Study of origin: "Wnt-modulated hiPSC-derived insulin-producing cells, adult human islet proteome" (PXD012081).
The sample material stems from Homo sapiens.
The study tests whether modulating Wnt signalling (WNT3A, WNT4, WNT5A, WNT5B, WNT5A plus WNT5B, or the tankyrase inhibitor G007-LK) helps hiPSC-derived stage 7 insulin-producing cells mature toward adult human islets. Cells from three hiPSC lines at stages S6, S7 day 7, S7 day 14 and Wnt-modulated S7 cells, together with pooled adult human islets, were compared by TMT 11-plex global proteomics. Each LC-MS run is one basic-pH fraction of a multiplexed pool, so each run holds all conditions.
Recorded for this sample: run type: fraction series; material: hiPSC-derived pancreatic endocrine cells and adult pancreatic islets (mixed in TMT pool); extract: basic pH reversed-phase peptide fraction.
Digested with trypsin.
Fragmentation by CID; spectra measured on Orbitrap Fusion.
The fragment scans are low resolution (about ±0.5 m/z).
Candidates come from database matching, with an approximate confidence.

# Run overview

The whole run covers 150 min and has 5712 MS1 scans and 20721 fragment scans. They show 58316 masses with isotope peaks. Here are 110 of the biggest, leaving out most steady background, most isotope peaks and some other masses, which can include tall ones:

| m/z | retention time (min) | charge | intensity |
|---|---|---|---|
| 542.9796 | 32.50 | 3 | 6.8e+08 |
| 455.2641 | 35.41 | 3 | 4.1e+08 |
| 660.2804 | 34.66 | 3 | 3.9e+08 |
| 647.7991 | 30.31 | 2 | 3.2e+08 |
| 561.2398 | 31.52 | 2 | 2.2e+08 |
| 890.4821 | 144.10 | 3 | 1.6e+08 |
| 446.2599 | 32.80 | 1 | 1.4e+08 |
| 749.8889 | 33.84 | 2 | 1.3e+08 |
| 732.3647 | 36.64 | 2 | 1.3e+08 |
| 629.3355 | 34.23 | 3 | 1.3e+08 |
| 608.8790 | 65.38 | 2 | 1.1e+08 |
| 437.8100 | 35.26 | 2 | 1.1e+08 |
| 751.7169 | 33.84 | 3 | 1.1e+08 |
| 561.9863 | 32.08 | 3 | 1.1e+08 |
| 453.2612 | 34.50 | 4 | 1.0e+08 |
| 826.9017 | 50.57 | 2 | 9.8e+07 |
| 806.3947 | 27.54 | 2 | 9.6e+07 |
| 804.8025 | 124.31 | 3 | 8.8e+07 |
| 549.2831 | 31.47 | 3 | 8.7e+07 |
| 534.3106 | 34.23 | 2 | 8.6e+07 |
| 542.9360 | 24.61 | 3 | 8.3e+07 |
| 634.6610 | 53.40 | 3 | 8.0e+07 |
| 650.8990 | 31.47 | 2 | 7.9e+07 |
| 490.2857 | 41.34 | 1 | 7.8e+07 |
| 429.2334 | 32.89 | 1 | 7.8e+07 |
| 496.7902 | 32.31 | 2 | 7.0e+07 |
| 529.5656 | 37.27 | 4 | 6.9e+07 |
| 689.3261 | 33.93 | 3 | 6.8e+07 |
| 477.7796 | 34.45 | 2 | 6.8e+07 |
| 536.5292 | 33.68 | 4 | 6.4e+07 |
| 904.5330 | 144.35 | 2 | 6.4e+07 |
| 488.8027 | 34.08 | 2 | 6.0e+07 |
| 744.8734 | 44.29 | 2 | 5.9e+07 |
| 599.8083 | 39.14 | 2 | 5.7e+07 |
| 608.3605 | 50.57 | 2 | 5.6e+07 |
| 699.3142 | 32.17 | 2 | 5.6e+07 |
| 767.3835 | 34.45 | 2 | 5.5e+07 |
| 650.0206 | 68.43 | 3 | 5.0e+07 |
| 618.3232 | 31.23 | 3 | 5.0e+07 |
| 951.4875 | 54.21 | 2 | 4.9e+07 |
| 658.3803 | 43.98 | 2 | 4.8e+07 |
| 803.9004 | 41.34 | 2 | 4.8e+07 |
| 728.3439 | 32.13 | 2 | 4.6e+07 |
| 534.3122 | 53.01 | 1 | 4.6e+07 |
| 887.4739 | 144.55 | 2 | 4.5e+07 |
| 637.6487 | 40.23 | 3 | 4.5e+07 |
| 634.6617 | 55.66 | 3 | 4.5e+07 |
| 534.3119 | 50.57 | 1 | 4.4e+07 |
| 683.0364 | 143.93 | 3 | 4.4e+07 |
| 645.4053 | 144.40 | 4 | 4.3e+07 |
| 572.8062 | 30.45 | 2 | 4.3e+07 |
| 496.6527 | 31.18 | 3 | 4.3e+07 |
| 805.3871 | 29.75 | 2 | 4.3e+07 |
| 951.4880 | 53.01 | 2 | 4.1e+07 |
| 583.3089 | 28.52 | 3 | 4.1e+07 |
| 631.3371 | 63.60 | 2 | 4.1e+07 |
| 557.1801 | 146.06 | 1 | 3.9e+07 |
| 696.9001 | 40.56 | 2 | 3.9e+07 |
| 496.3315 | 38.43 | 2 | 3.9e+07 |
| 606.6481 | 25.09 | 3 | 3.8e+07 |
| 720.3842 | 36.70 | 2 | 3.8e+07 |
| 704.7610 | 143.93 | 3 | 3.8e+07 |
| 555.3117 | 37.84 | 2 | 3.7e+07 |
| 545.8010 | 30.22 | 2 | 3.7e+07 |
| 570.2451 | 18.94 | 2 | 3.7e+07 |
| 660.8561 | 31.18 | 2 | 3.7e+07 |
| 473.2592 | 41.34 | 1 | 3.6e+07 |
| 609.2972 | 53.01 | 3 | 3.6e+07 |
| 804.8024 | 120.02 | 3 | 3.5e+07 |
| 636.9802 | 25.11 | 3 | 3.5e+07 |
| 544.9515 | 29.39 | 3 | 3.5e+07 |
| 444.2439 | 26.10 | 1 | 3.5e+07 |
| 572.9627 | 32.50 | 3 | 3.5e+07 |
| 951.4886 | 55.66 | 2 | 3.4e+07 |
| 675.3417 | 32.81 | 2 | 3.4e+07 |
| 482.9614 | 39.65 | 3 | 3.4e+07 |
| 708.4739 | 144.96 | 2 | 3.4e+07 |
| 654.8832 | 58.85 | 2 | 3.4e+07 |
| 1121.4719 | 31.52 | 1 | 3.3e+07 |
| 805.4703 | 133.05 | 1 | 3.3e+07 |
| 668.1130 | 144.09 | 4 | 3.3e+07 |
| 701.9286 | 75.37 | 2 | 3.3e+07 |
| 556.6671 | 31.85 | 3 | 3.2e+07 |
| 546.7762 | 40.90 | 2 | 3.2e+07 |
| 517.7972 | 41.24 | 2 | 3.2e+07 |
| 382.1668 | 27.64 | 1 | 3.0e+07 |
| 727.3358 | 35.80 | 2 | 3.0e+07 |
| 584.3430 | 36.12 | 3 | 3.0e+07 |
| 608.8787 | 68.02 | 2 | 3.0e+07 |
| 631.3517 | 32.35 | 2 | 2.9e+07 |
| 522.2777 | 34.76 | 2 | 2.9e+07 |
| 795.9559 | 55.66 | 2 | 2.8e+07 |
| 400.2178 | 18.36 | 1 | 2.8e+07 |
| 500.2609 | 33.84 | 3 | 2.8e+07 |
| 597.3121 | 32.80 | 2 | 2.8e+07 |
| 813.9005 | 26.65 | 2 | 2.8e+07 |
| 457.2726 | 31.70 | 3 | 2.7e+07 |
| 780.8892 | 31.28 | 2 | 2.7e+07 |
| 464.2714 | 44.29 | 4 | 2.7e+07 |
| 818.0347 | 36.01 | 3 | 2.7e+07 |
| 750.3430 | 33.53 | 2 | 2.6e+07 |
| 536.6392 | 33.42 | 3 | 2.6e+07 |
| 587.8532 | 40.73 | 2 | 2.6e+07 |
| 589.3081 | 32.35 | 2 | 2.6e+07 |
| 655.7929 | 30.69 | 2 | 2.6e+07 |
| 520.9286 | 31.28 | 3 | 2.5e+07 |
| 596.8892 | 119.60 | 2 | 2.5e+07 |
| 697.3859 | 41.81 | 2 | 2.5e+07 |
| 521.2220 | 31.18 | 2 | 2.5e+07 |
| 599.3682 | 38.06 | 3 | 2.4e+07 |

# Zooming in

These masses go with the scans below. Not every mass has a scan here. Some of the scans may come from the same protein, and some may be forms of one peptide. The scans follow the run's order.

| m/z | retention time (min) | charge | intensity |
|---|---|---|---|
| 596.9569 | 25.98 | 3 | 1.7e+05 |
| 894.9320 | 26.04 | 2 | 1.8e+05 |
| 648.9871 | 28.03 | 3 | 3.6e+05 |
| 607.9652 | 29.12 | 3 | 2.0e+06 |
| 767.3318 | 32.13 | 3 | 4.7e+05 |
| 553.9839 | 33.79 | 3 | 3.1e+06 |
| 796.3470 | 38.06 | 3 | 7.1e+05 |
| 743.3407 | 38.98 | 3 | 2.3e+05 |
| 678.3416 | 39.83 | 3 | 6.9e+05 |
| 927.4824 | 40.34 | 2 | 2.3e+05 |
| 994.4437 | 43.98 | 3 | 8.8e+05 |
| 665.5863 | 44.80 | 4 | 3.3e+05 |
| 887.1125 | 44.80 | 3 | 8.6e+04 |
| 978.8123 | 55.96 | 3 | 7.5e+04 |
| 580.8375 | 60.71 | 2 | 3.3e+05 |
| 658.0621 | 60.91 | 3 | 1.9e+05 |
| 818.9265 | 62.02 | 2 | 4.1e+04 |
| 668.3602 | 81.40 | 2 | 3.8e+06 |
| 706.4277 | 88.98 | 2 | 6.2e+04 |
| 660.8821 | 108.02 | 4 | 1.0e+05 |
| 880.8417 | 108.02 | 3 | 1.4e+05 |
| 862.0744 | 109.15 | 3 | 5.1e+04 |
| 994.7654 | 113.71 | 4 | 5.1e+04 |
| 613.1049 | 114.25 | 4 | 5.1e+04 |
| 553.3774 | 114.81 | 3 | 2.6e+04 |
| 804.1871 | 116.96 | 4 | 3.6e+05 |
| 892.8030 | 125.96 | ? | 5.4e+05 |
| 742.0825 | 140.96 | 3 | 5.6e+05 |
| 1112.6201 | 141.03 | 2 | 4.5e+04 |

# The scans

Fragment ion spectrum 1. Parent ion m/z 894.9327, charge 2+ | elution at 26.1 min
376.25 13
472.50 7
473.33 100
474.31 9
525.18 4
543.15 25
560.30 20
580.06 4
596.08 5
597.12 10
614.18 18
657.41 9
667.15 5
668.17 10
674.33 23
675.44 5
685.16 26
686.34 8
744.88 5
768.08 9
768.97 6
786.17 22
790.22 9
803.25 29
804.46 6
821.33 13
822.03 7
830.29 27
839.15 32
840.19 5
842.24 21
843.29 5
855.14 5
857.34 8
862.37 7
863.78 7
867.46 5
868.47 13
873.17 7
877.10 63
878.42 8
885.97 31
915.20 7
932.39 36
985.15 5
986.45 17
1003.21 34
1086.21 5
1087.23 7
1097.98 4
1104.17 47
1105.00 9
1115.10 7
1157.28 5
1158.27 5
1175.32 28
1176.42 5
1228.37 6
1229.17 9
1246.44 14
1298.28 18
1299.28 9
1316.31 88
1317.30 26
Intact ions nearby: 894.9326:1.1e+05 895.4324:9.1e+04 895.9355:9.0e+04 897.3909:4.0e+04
Marked peaks: y1 376.25, y2 473.33, y2 isotope 474.31, b6-H2O 525.18, b6 543.15, y3 560.30, b7-H2O 596.08, b7-NH3 597.12, b7 614.18, b8-H2O 667.15, b8-NH3 668.17, y4 674.33, y4 isotope 675.44, b8 685.16, b8 isotope 686.34, y13++ 744.88, b9-H2O 768.08, b9-H2O isotope 768.97, b9 786.17, y5 803.25, y15++ 830.29, b10-H2O 839.15, b10 857.34, p-H2O++ 885.97, y6-NH3 915.20, y6 932.39, b11 or y7-NH3 986.45, y7 1003.21, y8 1104.17, y8 isotope 1105.00, y9 1175.32, y9 isotope 1176.42, y10-H2O 1228.37, y10 1246.44, b14-H2O 1298.28, b14-H2O isotope 1299.28, b14 1316.31, b14 isotope 1317.30
Suggested sequence: [+42.0106]-SGNGNAAATAEENSPK[+229.1629]
Chance of being right: 99%

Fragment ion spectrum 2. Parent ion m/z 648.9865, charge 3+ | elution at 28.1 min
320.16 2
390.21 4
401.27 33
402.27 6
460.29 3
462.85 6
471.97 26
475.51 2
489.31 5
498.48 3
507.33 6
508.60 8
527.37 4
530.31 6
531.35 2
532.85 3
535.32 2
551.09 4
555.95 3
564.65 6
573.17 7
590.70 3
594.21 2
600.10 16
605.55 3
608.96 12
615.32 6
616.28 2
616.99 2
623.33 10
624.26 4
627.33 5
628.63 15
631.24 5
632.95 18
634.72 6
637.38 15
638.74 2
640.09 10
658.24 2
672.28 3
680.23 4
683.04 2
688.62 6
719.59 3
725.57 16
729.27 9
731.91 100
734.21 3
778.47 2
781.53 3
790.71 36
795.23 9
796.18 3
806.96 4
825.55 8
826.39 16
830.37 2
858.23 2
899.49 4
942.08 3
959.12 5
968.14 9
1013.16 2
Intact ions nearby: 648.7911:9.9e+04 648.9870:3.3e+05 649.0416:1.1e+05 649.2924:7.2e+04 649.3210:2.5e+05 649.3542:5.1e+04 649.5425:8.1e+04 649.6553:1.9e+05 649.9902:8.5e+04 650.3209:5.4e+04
Marked peaks: y4 390.21, b2 471.97, b9++ or y12++ 608.96, y6 615.32, y6 isotope 616.28, y13++ or b10++ 637.38, y8 or b5 729.27, b15-H2O++ 826.39, b6 830.37, y9 858.23
Suggested sequence: [+229.1629]-IEEAGTEQEGGPQGGTR
Chance of being right: 99%

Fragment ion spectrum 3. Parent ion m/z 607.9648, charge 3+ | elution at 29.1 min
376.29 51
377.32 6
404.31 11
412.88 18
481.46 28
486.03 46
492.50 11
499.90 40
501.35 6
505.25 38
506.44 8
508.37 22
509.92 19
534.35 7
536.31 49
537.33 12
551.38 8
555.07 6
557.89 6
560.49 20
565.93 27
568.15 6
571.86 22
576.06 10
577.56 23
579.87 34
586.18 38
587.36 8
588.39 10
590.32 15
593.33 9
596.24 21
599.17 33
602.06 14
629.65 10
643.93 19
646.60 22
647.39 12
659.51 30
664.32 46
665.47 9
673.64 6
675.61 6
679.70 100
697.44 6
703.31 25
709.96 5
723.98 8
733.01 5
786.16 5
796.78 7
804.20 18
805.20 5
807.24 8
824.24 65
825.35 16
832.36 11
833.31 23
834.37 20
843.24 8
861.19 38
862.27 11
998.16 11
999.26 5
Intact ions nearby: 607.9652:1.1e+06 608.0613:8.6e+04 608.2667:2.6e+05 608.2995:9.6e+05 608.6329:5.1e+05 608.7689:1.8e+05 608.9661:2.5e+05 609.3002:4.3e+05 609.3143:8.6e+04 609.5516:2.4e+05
Marked peaks: y1 376.29, y1 isotope 377.32, y4++ 412.88, y5++ 481.46, b7++ 499.90, b2 505.25, b2 isotope 506.44, y6++ 509.92, y2 536.31, y2 isotope 537.33, y7++ 560.49, b8++ 579.87, b3-H2O 586.18, b3-H2O isotope 587.36, p-H2O+++ 602.06, b9++ 643.93, y9++ 659.51, y3 664.32, y3 isotope 665.47, b4 703.31, b10++ 723.98, b5 804.20, b5 isotope 805.20, y4 824.24, y4 isotope 825.35, b6 861.19, b6 isotope 862.27
Suggested sequence: [+229.1629]-C[+57.0215]DVVTGHC[+57.0215]QC[+57.0215]K[+229.1629]
Chance of being right: 99%

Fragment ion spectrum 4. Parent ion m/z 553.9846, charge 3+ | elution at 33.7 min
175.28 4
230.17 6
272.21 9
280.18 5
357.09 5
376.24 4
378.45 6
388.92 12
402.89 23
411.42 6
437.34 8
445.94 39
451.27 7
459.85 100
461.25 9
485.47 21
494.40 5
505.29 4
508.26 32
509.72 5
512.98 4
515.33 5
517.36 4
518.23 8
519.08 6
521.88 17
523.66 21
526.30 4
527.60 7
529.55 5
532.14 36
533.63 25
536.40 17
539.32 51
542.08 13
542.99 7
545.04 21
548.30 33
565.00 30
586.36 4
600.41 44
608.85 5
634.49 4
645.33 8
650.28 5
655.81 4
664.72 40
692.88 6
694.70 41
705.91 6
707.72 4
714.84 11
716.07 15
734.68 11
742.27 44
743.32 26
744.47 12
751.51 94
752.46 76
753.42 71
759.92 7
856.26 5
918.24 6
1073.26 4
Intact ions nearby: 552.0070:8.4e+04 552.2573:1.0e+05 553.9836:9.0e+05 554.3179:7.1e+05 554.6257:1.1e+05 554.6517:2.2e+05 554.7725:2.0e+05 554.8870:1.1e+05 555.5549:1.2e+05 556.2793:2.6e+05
Marked peaks: y1 175.28, b3++ 402.89, b4++ 459.85, y4 461.25, b5++ 508.26, y5 532.14, p-H2O+++ 548.30, b6++ 565.00, b7++ 600.41, y6 645.33, b8++ 664.72, b9++ 714.84, b10-H2O++ 734.68, y7 742.27
Suggested sequence: [+229.1629]-K[+229.1629]GC[+57.0215]NPLAQTGR
Chance of being right: 99%

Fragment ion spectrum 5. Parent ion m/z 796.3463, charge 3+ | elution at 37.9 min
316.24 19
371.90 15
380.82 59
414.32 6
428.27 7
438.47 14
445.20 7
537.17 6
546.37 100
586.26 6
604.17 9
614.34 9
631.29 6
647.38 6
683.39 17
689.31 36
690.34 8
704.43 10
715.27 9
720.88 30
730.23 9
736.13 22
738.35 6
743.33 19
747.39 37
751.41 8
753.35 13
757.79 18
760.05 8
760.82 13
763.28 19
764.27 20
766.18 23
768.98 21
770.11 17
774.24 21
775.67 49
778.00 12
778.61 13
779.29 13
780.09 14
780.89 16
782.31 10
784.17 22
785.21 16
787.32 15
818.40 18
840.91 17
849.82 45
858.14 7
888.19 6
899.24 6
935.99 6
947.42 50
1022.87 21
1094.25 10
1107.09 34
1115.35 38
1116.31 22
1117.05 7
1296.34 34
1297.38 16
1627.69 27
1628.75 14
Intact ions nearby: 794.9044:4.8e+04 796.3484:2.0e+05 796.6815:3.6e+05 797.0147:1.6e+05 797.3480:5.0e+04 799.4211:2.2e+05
Marked peaks: y6++ 316.24, y7++ 380.82, b2 414.32, y4-NH3 428.27, y8++ 438.47, y4 445.20, y10-H2O++ 537.17, a3 or y10++ 546.37, y11++ 604.17, y6-NH3 614.34, y6 631.29, y12++ 647.38, b10-H2O++ 683.39, b4 689.31, b4 isotope 690.34, y13++ 720.88, y7-NH3 743.33, b5 818.40, y15-H2O++ 840.91, y15++ 849.82, b6 947.42, y18++ 1022.87, b18++ 1107.09, b12 1627.69, b12 isotope 1628.75
Suggested sequence: [+229.1629]-IAC[+57.0215]DEEFSDSEDEGEGGRR
Chance of being right: 99%

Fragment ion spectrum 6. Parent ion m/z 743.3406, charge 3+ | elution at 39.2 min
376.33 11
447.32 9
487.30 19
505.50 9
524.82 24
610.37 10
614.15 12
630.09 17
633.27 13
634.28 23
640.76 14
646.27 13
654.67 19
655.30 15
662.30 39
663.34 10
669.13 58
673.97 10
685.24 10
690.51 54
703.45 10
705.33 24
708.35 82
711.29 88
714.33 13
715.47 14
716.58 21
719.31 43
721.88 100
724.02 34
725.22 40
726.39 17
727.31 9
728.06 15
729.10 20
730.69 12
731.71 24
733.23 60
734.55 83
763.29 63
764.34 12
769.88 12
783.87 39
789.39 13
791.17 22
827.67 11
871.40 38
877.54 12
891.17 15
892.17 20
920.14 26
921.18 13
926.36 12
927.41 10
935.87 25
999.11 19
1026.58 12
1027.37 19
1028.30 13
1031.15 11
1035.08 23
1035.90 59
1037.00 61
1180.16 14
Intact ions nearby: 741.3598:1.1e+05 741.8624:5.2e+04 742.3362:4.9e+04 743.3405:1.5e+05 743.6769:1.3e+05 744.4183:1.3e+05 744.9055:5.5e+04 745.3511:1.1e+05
Marked peaks: y4 447.32, b2 487.30, b3 634.28, b8++ 654.67, y6 662.30, y6 isotope 663.34, y11++ 669.13, b9++ 719.31, y12++ 733.23, b4 763.29, b4 isotope 764.34, b10++ 783.87, y7 791.17, b11++ 827.67, y14++ 871.40, b12++ 891.17, b5 892.17, y8 920.14, y8 isotope 921.18, y15++ 935.87, b14++ 999.11, b15++ 1027.37
Suggested sequence: [+229.1629]-QEFEERMEEESQSQGR
Chance of being right: 99%

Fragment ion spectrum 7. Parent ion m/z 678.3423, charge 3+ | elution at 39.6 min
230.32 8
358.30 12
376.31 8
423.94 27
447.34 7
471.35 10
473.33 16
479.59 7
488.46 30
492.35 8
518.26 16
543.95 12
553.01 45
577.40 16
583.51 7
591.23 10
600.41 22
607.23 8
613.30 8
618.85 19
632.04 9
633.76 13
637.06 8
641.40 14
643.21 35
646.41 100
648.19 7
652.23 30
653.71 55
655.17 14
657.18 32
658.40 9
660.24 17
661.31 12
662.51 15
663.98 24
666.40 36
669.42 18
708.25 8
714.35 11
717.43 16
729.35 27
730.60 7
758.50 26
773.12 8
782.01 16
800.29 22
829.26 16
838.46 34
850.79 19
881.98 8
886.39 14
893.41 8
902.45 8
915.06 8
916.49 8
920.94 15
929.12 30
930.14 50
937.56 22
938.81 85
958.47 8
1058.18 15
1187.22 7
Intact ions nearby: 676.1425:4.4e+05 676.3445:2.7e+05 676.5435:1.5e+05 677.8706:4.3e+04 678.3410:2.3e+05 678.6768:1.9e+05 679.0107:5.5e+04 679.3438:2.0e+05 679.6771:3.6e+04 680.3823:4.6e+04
Marked peaks: b1 358.30, y8++ 423.94, y4 447.34, b2 471.35, y9++ 488.46, y5 518.26, y10++ 553.01, b3 600.41, y6-NH3 657.18, y13++ 717.43, b4 729.35, b11++ 758.50, y14++ 782.01, b5 800.29, y15++ 838.46, b13++ 850.79, b14++ 886.39, b15-H2O++ 920.94, b15++ 930.14
Suggested sequence: [+229.1629]-QLEEAEEEATRANASR
Chance of being right: 99%

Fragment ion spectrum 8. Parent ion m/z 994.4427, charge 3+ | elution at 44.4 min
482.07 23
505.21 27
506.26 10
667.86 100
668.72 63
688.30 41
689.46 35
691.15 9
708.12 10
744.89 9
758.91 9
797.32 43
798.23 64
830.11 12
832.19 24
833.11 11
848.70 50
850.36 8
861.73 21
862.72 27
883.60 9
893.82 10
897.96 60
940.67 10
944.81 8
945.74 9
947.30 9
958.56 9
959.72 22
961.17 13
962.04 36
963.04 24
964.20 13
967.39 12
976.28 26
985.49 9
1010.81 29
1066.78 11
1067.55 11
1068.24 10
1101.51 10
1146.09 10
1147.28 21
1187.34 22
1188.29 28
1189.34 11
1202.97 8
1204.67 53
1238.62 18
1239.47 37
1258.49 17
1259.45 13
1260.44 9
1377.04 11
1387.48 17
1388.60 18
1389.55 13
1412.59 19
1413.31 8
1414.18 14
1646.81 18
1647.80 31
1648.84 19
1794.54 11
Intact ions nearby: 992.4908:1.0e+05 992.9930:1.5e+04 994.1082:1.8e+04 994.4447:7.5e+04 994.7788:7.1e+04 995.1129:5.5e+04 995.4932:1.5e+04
Marked peaks: b2 505.21, b2 isotope 506.26, b9++ 667.86, y4 688.30, b4 691.15, b12++ 797.32, b13++ 861.73, b15++ 945.74, b6 962.04, b6 isotope 963.04, b16++ 1010.81, b17++ 1066.78, b18++ 1147.28, y8 1187.34, y20++ 1238.62, y9 1258.49, y10 1387.48, y10 isotope 1388.60, y13 1646.81
Suggested sequence: [+229.1629]-C[+57.0215]DGERDC[+57.0215]PDGSDEAPEIC[+57.0215]PQSK[+229.1629] picked at isotope +1
Chance of being right: 90%

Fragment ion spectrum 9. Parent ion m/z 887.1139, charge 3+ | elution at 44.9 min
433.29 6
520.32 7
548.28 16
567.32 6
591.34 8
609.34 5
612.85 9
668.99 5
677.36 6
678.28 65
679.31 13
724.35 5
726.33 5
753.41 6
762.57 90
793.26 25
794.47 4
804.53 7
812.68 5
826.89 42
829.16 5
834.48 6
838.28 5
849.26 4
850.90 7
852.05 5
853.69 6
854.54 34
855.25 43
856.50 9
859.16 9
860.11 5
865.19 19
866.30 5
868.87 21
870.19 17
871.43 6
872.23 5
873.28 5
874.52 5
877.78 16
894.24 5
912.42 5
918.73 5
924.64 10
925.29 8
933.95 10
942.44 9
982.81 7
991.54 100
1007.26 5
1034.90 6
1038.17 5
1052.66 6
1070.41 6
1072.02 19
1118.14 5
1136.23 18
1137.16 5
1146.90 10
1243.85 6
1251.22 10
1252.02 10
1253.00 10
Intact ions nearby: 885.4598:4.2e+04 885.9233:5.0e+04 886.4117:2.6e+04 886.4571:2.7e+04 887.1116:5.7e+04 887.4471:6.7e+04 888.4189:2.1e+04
Marked peaks: y2 433.29, y3 520.32, b7++ 548.28, b3 567.32, y4 591.34, b8++ or y15+++ 612.85, y5 678.28, y5 isotope 679.31, b11++ 762.57, y6 793.26, b12++ 826.89, y7 894.24, b14++ 933.95, b15++ 991.54, b16++ 1034.90, b17++ 1070.41, y9 1136.23, y9 isotope 1137.16, y19++ 1146.90
Suggested sequence: [+229.1629]-HAEQERDELADEITN[+0.9840]SASGK[+229.1629]
Chance of being right: 98%

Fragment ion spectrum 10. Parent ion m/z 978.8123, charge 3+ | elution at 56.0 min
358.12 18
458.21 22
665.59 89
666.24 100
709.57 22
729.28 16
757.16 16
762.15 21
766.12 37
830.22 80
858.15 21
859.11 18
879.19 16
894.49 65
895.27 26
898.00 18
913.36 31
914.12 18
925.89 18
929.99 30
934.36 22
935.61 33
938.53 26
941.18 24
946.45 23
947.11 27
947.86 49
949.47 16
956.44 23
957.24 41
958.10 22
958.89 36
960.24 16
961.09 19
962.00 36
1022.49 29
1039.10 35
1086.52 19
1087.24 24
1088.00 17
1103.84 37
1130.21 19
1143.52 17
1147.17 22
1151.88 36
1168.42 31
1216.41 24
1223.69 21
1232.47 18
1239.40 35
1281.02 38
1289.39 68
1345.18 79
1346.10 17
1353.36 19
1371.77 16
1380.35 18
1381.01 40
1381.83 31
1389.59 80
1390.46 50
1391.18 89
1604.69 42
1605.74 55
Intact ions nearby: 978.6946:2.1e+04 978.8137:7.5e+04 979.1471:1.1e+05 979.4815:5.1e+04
Marked peaks: b1 or y3-NH3 358.12, b7++ 666.24, b8++ 709.57, b4 729.28, y6 762.15, b9++ 766.12, b10++ 830.22, b11++ 894.49, b12-H2O++ 949.47, b12++ 958.89, b13++ 1022.49, y15++ 1039.10, b14++ 1087.24, y16++ 1103.84, b15++ 1151.88, y17++ 1168.42, b16++ 1216.41, y18-H2O++ 1223.69, y18++ 1232.47, b17++ 1281.02, y19++ 1289.39, b18++ 1345.18, b19-H2O++ 1371.77, b19++ 1381.01, y13 1604.69
Suggested sequence: [+229.1629]-QLEEEK[+229.1629]N[+0.9840]SLQEQQEEEEEAR
Chance of being right: 98%

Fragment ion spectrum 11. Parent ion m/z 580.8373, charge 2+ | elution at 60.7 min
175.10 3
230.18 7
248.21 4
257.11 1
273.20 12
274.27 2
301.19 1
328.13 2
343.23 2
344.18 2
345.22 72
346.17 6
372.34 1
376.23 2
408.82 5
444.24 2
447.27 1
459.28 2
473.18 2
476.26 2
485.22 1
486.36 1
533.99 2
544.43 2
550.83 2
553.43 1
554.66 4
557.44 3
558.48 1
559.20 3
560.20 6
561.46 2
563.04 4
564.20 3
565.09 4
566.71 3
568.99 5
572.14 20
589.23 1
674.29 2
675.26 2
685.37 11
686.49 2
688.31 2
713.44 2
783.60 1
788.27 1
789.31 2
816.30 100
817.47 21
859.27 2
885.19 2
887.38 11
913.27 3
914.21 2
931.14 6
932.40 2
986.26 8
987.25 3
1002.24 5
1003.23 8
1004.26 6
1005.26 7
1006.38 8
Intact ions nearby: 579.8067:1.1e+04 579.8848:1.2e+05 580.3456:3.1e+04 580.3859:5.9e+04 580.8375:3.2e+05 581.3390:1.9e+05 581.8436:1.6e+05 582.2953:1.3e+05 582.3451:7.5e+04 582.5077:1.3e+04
Marked peaks: y1 175.10, y3 or b1 345.22, b5 685.37, b5 isotope 686.49, y8 or b6 816.30, b7 887.38, b8 986.26, b8 isotope 987.25
Suggested sequence: [+229.1629]-N[+0.9840]GAVIMAVR
Chance of being right: 25%

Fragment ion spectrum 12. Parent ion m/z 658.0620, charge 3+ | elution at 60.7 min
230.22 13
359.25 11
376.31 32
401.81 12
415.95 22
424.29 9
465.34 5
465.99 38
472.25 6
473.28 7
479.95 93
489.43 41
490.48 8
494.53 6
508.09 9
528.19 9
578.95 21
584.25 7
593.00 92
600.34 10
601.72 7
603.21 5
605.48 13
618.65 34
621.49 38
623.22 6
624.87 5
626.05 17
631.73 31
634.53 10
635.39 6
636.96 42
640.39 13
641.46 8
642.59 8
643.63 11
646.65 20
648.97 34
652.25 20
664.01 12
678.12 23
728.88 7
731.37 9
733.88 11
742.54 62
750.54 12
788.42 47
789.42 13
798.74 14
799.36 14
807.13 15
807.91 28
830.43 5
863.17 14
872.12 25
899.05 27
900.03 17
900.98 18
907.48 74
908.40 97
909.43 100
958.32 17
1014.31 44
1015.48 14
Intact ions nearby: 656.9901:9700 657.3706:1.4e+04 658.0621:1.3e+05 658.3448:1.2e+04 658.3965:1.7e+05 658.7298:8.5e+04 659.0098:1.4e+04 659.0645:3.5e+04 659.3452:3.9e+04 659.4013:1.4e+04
Marked peaks: b1 359.25, y1 376.31, b3++ 415.95, y2-NH3 472.25, b2 473.28, b4++ 479.95, y2 489.43, y2 isotope 490.48, y7++ 508.09, b6++ 593.00, y3-H2O 600.34, y3 618.65, b7++ 621.49, p-H2O+++ 652.25, b8++ 678.12, y4 731.37, b9++ 742.54, y9++ 750.54, y5 788.42, y5 isotope 789.42, y10++ 807.91, b3 830.43
Suggested sequence: [+229.1629]-ENK[+229.1629]QPEGLELK[+229.1629]
Chance of being right: 99%

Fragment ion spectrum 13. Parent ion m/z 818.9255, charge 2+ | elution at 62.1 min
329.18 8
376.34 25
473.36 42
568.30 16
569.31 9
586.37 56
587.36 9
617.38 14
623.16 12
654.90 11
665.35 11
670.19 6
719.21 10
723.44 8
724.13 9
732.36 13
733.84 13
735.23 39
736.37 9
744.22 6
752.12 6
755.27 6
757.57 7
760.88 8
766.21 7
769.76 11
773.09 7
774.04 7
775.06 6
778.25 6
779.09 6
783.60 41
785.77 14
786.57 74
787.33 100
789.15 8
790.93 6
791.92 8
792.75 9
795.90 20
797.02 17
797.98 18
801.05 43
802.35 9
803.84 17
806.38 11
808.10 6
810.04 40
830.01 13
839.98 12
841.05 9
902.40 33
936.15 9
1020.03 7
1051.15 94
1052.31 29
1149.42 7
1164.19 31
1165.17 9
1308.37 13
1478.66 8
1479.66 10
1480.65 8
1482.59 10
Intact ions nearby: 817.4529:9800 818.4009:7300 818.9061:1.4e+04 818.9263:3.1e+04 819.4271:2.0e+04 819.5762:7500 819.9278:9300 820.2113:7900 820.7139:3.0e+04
Marked peaks: b1 329.18, y1 376.34, y2 473.36, y3-H2O 568.30, y3 586.37, y3 isotope 587.36, y9++ 654.90, b4 735.23, b4 isotope 736.37, p-H2O++ 810.04, y6 902.40, b6 936.15, b7 1051.15, b7 isotope 1052.31, b8 1164.19, b8 isotope 1165.17, y9 1308.37
Suggested sequence: [+229.1629]-VMC[+57.0215]DSNDLPK[+229.1629]
Chance of being right: 99%

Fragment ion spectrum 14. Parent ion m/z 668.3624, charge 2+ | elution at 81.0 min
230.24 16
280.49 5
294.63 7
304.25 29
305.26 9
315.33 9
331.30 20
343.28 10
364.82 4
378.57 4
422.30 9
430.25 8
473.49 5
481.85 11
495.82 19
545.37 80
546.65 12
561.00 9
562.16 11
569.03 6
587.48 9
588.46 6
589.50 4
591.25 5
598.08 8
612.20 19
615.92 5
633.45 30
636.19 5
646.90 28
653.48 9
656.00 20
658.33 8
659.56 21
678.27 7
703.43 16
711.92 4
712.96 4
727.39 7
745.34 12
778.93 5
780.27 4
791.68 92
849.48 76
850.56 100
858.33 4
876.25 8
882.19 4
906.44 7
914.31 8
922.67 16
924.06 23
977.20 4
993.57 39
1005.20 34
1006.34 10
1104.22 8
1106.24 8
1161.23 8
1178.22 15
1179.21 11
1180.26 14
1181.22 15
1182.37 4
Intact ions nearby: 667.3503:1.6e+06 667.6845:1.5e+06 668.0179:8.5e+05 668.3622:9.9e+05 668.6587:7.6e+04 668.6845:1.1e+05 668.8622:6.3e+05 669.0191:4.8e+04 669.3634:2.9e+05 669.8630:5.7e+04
Marked peaks: a1 315.33, y3 331.30, b1 343.28, b2 430.25, b3 545.37, y5 591.25, b4 658.33, p-H2O++ 659.56, y6 678.27, b5-H2O 727.39, b5 745.34, y7 791.68, y8 906.44, y9 993.57
Suggested sequence: [+229.1629]-ISDISMEVGR
Chance of being right: 99%

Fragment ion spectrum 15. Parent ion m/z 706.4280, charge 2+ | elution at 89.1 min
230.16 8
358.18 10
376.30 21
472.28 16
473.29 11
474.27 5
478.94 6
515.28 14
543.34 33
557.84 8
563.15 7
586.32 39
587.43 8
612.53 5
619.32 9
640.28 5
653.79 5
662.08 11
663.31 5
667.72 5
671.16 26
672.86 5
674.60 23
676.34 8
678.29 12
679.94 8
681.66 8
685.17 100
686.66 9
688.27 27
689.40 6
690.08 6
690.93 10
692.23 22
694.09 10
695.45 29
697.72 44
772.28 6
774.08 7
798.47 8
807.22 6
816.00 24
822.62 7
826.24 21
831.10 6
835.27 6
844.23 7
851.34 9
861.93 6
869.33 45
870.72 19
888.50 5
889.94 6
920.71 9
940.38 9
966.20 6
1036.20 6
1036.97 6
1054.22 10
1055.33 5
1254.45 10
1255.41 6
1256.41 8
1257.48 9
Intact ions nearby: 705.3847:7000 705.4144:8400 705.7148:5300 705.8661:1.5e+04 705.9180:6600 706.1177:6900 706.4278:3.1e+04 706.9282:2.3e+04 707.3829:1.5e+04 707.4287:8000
Marked peaks: b1 358.18, y1 376.30, b2 472.28, a3 515.28, b3 543.34, y3 586.32, y3 isotope 587.43, b4 640.28, p-H2O++ 697.72, y4 772.28, b5 826.24, y5 869.33, y6 940.38
Suggested sequence: [+229.1629]-QNAPWPLK[+229.1629]
Chance of being right: 99%

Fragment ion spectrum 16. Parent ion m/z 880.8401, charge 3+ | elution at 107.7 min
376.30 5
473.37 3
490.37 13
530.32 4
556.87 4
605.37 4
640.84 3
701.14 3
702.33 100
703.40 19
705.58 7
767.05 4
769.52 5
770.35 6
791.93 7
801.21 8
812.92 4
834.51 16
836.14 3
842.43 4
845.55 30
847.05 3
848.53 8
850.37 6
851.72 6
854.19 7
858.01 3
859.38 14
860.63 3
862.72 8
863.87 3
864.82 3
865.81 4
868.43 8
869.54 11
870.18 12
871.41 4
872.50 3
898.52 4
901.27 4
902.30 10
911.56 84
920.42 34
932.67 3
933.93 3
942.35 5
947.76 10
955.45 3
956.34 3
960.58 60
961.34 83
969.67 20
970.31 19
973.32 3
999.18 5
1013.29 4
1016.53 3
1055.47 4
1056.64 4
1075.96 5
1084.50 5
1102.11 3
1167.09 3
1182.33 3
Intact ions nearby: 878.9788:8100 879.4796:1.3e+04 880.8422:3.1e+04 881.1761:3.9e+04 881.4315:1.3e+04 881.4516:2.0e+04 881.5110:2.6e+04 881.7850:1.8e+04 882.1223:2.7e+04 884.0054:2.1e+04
Marked peaks: y1 376.30, y2 490.37, y4 702.33, y4 isotope 703.40, y5 801.21, b11++ 834.51, b12++ 870.18, y6 902.30, b13-H2O++ 911.56, b13++ 920.42, y7-H2O 955.45, b14-H2O++ or b14-NH3++ 961.34, b14++ 969.67, y7 973.32, b16++ 1075.96, y8-H2O 1084.50
Suggested sequence: [+229.1629]-EK[+229.1629]LIAPVAEEEATVPN[+0.9840]NK[+229.1629]
Chance of being right: 95%

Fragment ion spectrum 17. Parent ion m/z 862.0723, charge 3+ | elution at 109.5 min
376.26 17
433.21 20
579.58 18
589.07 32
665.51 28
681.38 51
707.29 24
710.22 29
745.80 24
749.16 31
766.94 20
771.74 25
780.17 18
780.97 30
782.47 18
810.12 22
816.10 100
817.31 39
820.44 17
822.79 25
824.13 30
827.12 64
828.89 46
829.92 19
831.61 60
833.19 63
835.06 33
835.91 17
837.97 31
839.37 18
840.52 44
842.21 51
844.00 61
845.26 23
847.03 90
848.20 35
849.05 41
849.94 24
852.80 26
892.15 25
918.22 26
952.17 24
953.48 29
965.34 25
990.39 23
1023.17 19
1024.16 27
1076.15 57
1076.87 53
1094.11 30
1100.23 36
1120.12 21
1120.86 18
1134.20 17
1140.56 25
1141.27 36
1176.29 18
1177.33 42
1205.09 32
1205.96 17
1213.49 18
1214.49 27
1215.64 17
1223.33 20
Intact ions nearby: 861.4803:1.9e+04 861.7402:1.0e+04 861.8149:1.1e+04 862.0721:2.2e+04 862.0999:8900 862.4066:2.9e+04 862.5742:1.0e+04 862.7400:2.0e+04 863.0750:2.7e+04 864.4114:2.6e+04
Marked peaks: y3 433.21, y11++ 681.38, y12++ 745.80, b11++ 782.47, b12++ 847.03, y7 892.15, b6 965.34, b16++ 1076.87, y18++ 1120.86, b17++ 1141.27
Suggested sequence: [+229.1629]-DYQLSEEEARIEALC[+57.0215]DEER
Chance of being right: 99%

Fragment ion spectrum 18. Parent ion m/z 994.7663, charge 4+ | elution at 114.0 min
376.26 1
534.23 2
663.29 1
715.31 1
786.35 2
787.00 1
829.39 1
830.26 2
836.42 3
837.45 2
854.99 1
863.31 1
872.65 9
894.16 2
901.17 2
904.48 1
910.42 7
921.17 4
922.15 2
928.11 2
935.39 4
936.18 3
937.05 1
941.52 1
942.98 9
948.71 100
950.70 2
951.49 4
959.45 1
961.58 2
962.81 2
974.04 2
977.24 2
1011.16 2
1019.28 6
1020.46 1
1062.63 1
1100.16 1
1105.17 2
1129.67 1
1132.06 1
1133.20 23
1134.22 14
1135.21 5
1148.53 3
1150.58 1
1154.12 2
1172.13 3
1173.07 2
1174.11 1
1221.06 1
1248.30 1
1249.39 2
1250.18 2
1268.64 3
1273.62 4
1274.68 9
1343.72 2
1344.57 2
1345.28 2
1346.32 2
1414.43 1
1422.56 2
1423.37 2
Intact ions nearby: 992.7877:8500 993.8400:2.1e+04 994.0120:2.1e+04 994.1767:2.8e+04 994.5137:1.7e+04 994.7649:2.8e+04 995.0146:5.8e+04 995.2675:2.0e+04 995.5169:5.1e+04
Marked peaks: b17+++ 872.65, y6 921.17, y6 isotope 922.15, y18+++ 935.39, b19+++ 948.71, b13++ 950.70, y8 1133.20, y8 isotope 1134.22, b9-H2O 1154.12, b9 1172.13, b9 isotope 1173.07
Suggested sequence: [+229.1629]-SGPNTQNEDIEK[+229.1629]EVK[+229.1629]EEIDPDEEESAK[+229.1629]
Chance of being right: 99%

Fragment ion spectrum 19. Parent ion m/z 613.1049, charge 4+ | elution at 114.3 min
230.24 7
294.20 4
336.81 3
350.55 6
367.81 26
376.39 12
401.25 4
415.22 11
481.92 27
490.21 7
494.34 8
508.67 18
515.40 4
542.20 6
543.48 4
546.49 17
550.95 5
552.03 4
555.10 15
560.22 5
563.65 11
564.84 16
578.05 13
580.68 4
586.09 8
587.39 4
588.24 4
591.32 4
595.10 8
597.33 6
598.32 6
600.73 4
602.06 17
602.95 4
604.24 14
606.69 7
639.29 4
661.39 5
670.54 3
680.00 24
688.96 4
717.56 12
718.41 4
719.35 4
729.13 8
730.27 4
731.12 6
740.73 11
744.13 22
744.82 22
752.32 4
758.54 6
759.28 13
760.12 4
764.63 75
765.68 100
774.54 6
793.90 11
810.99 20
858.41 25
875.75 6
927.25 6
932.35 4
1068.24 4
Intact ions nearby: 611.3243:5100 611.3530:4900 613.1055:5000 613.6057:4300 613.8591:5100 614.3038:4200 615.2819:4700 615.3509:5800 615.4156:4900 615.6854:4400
Marked peaks: y4++ 367.81, b3++ 415.22, y6++ 481.92, b5++ 508.67, y2-NH3 515.40, y7++ 546.49, b6++ 564.84, b1 587.39, y8-H2O++ 602.06, y9++ 661.39, b8++ 680.00, y4-NH3 or y10++ 717.56, b9++ 744.82, b14+++ 759.28, b10++ 793.90, y12++ 810.99, b11++ 858.41, y13++ 875.75
Suggested sequence: [+229.1629]-K[+229.1629]LEGELTEEVEMAK[+229.1629]R
Chance of being right: 99%

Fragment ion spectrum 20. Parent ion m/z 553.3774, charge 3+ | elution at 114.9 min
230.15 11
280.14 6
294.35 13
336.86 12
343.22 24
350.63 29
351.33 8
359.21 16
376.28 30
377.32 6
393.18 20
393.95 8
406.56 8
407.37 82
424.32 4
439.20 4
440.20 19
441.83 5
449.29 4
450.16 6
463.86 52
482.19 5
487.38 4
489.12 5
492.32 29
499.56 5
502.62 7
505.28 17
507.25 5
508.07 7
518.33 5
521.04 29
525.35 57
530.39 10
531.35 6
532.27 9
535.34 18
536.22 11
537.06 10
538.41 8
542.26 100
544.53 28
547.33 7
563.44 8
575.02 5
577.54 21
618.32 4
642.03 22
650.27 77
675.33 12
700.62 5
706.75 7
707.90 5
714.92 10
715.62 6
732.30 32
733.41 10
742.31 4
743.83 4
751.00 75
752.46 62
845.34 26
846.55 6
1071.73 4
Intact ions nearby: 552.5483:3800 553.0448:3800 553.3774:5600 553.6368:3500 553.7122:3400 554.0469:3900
Marked peaks: b1++ 294.35, b2++ 350.63, y1-NH3 359.21, y1 376.28, y1 isotope 377.32, b3++ 407.37, b4++ 463.86, b5++ 492.32, y2 505.28, b6++ 521.04, b7++ 577.54, y3 618.32, b8++ 642.03, y4 675.33, b2 700.62, y5 732.30, y5 isotope 733.41, y6 845.34, y8 1071.73
Suggested sequence: [+229.1629]-K[+229.1629]LILGGLEK[+229.1629]
Chance of being right: 99%

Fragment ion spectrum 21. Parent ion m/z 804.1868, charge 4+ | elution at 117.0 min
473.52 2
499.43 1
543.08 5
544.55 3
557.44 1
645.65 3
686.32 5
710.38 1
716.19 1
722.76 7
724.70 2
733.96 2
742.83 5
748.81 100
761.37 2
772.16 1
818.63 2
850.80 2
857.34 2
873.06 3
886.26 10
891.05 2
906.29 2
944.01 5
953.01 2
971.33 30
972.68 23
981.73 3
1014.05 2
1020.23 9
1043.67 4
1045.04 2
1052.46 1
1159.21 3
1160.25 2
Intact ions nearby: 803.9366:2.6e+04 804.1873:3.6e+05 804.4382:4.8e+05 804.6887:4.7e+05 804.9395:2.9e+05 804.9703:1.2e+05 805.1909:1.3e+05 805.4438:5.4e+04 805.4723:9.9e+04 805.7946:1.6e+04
Marked peaks: b4 645.65, y11++ 722.76, b17+++ 748.81, y7 761.37, b15++ 886.26, y23+++ 891.05, y25+++ 953.01, y15++ or y9 971.33
Suggested sequence: [+229.1629]-QGETPGASSDLNRLDK[+229.1629]DPIYVGGLPR
Chance of being right: 99%

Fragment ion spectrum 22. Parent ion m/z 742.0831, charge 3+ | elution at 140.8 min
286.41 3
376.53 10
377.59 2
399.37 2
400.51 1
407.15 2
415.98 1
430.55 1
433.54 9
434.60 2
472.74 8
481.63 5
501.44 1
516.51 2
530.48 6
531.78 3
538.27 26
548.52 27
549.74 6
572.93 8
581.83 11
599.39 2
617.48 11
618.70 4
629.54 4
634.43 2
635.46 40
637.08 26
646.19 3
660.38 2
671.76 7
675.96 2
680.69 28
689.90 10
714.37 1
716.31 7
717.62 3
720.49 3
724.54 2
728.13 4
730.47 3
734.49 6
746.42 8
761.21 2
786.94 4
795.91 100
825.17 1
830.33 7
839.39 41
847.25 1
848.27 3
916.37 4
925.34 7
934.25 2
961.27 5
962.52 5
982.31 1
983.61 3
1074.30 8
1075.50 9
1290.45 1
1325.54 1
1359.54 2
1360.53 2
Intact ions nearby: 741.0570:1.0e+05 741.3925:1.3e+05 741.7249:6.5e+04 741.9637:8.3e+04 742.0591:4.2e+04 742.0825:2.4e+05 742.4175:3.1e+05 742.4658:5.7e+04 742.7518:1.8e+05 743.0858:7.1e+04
Marked peaks: y1 376.53, y1 isotope 377.59, y2 433.54, y2 isotope 434.60, y3-H2O 530.48, b8++ 538.27, y3 548.52, b9++ 581.83, y4-H2O 617.48, y4 635.46, b10-H2O++ 637.08, b10++ 646.19, b11-H2O++ or y11-NH3++ 680.69, y5-NH3 717.62, y5 734.49, b13++ 795.91, b14++ 839.39, b16++ 925.34
Suggested sequence: [+229.1629]-TVTETSLLSESLVSN[+0.9840]GK[+229.1629]
Chance of being right: 90%

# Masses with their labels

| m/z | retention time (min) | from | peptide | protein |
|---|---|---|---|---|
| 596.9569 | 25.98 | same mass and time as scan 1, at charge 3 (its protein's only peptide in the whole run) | [+42.0106]-SGNGNAAATAEENSPK[+229.1629] | HMBS (rests on one peptide) |
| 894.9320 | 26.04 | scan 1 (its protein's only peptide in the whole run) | [+42.0106]-SGNGNAAATAEENSPK[+229.1629] | HMBS (rests on one peptide) |
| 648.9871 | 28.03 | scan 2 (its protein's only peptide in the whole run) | [+229.1629]-IEEAGTEQEGGPQGGTR | KANK4 (rests on one peptide) |
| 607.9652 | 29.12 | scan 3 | [+229.1629]-C[+57.0215]DVVTGHC[+57.0215]QC[+57.0215]K[+229.1629] | LAMA1 |
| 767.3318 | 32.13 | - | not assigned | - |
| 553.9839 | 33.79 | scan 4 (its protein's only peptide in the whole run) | [+229.1629]-K[+229.1629]GC[+57.0215]NPLAQTGR | RHPN2 (rests on one peptide) |
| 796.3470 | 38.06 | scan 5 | [+229.1629]-IAC[+57.0215]DEEFSDSEDEGEGGRR | HDAC2 |
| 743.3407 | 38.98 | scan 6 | [+229.1629]-QEFEERMEEESQSQGR | SMC1A |
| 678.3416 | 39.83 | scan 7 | [+229.1629]-QLEEAEEEATRANASR | MYH10 |
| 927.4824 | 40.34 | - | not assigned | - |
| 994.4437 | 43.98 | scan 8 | [+229.1629]-C[+57.0215]DGERDC[+57.0215]PDGSDEAPEIC[+57.0215]PQSK[+229.1629] picked at isotope +1 | LRP1 |
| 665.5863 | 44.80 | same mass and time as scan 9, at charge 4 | [+229.1629]-HAEQERDELADEITN[+0.9840]SASGK[+229.1629] | MYH10 |
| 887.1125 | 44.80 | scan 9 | [+229.1629]-HAEQERDELADEITN[+0.9840]SASGK[+229.1629] | MYH10 |
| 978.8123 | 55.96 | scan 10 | [+229.1629]-QLEEEK[+229.1629]N[+0.9840]SLQEQQEEEEEAR | MYH10 |
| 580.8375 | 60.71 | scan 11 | [+229.1629]-N[+0.9840]GAVIMAVR (only a guess) | PRXL2A, if the peptide is right |
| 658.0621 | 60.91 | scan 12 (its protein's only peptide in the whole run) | [+229.1629]-ENK[+229.1629]QPEGLELK[+229.1629] | CAAP1 (rests on one peptide) |
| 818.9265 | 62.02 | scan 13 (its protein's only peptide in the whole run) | [+229.1629]-VMC[+57.0215]DSNDLPK[+229.1629] | POMK (rests on one peptide) |
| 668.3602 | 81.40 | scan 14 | [+229.1629]-ISDISMEVGR | LAMA1 |
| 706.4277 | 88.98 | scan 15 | [+229.1629]-QNAPWPLK[+229.1629] | MYO9B |
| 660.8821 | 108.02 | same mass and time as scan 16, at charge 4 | [+229.1629]-EK[+229.1629]LIAPVAEEEATVPN[+0.9840]NK[+229.1629] | LDHB |
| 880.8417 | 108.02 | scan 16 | [+229.1629]-EK[+229.1629]LIAPVAEEEATVPN[+0.9840]NK[+229.1629] | LDHB |
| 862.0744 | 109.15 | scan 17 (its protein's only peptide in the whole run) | [+229.1629]-DYQLSEEEARIEALC[+57.0215]DEER | SFSWAP (rests on one peptide) |
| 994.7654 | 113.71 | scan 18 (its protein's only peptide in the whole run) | [+229.1629]-SGPNTQNEDIEK[+229.1629]EVK[+229.1629]EEIDPDEEESAK[+229.1629] | BMS1 (rests on one peptide) |
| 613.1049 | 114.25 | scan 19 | [+229.1629]-K[+229.1629]LEGELTEEVEMAK[+229.1629]R | SMC1A |
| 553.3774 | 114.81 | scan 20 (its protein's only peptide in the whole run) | [+229.1629]-K[+229.1629]LILGGLEK[+229.1629] | MTTP (rests on one peptide) |
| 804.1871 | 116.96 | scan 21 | [+229.1629]-QGETPGASSDLNRLDK[+229.1629]DPIYVGGLPR | LAMA1 |
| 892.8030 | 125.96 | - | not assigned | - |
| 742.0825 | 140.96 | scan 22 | [+229.1629]-TVTETSLLSESLVSN[+0.9840]GK[+229.1629] | LAMA1 |
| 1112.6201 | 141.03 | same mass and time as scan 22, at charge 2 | [+229.1629]-TVTETSLLSESLVSN[+0.9840]GK[+229.1629] | LAMA1 |

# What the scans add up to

- Scans 3, 14, 21 and 22: 4 peptides of Laminin subunit alpha-1 (LAMA1, P25391). These scans cover residues 1056-1066, 1335-1344, 1926-1942 and 2416-2441 of its 3075 residues.
- Scans 6 and 19: 2 peptides of Structural maintenance of chromosomes protein 1A (SMC1A, Q14683). These scans cover residues 348-363 and 454-468 of its 1233 residues.
- Scans 7, 9 and 10: 3 peptides of Myosin-10 (MYH10, P35580). These scans cover residues 1340-1359, 1705-1724 and 1885-1900 of its 1976 residues.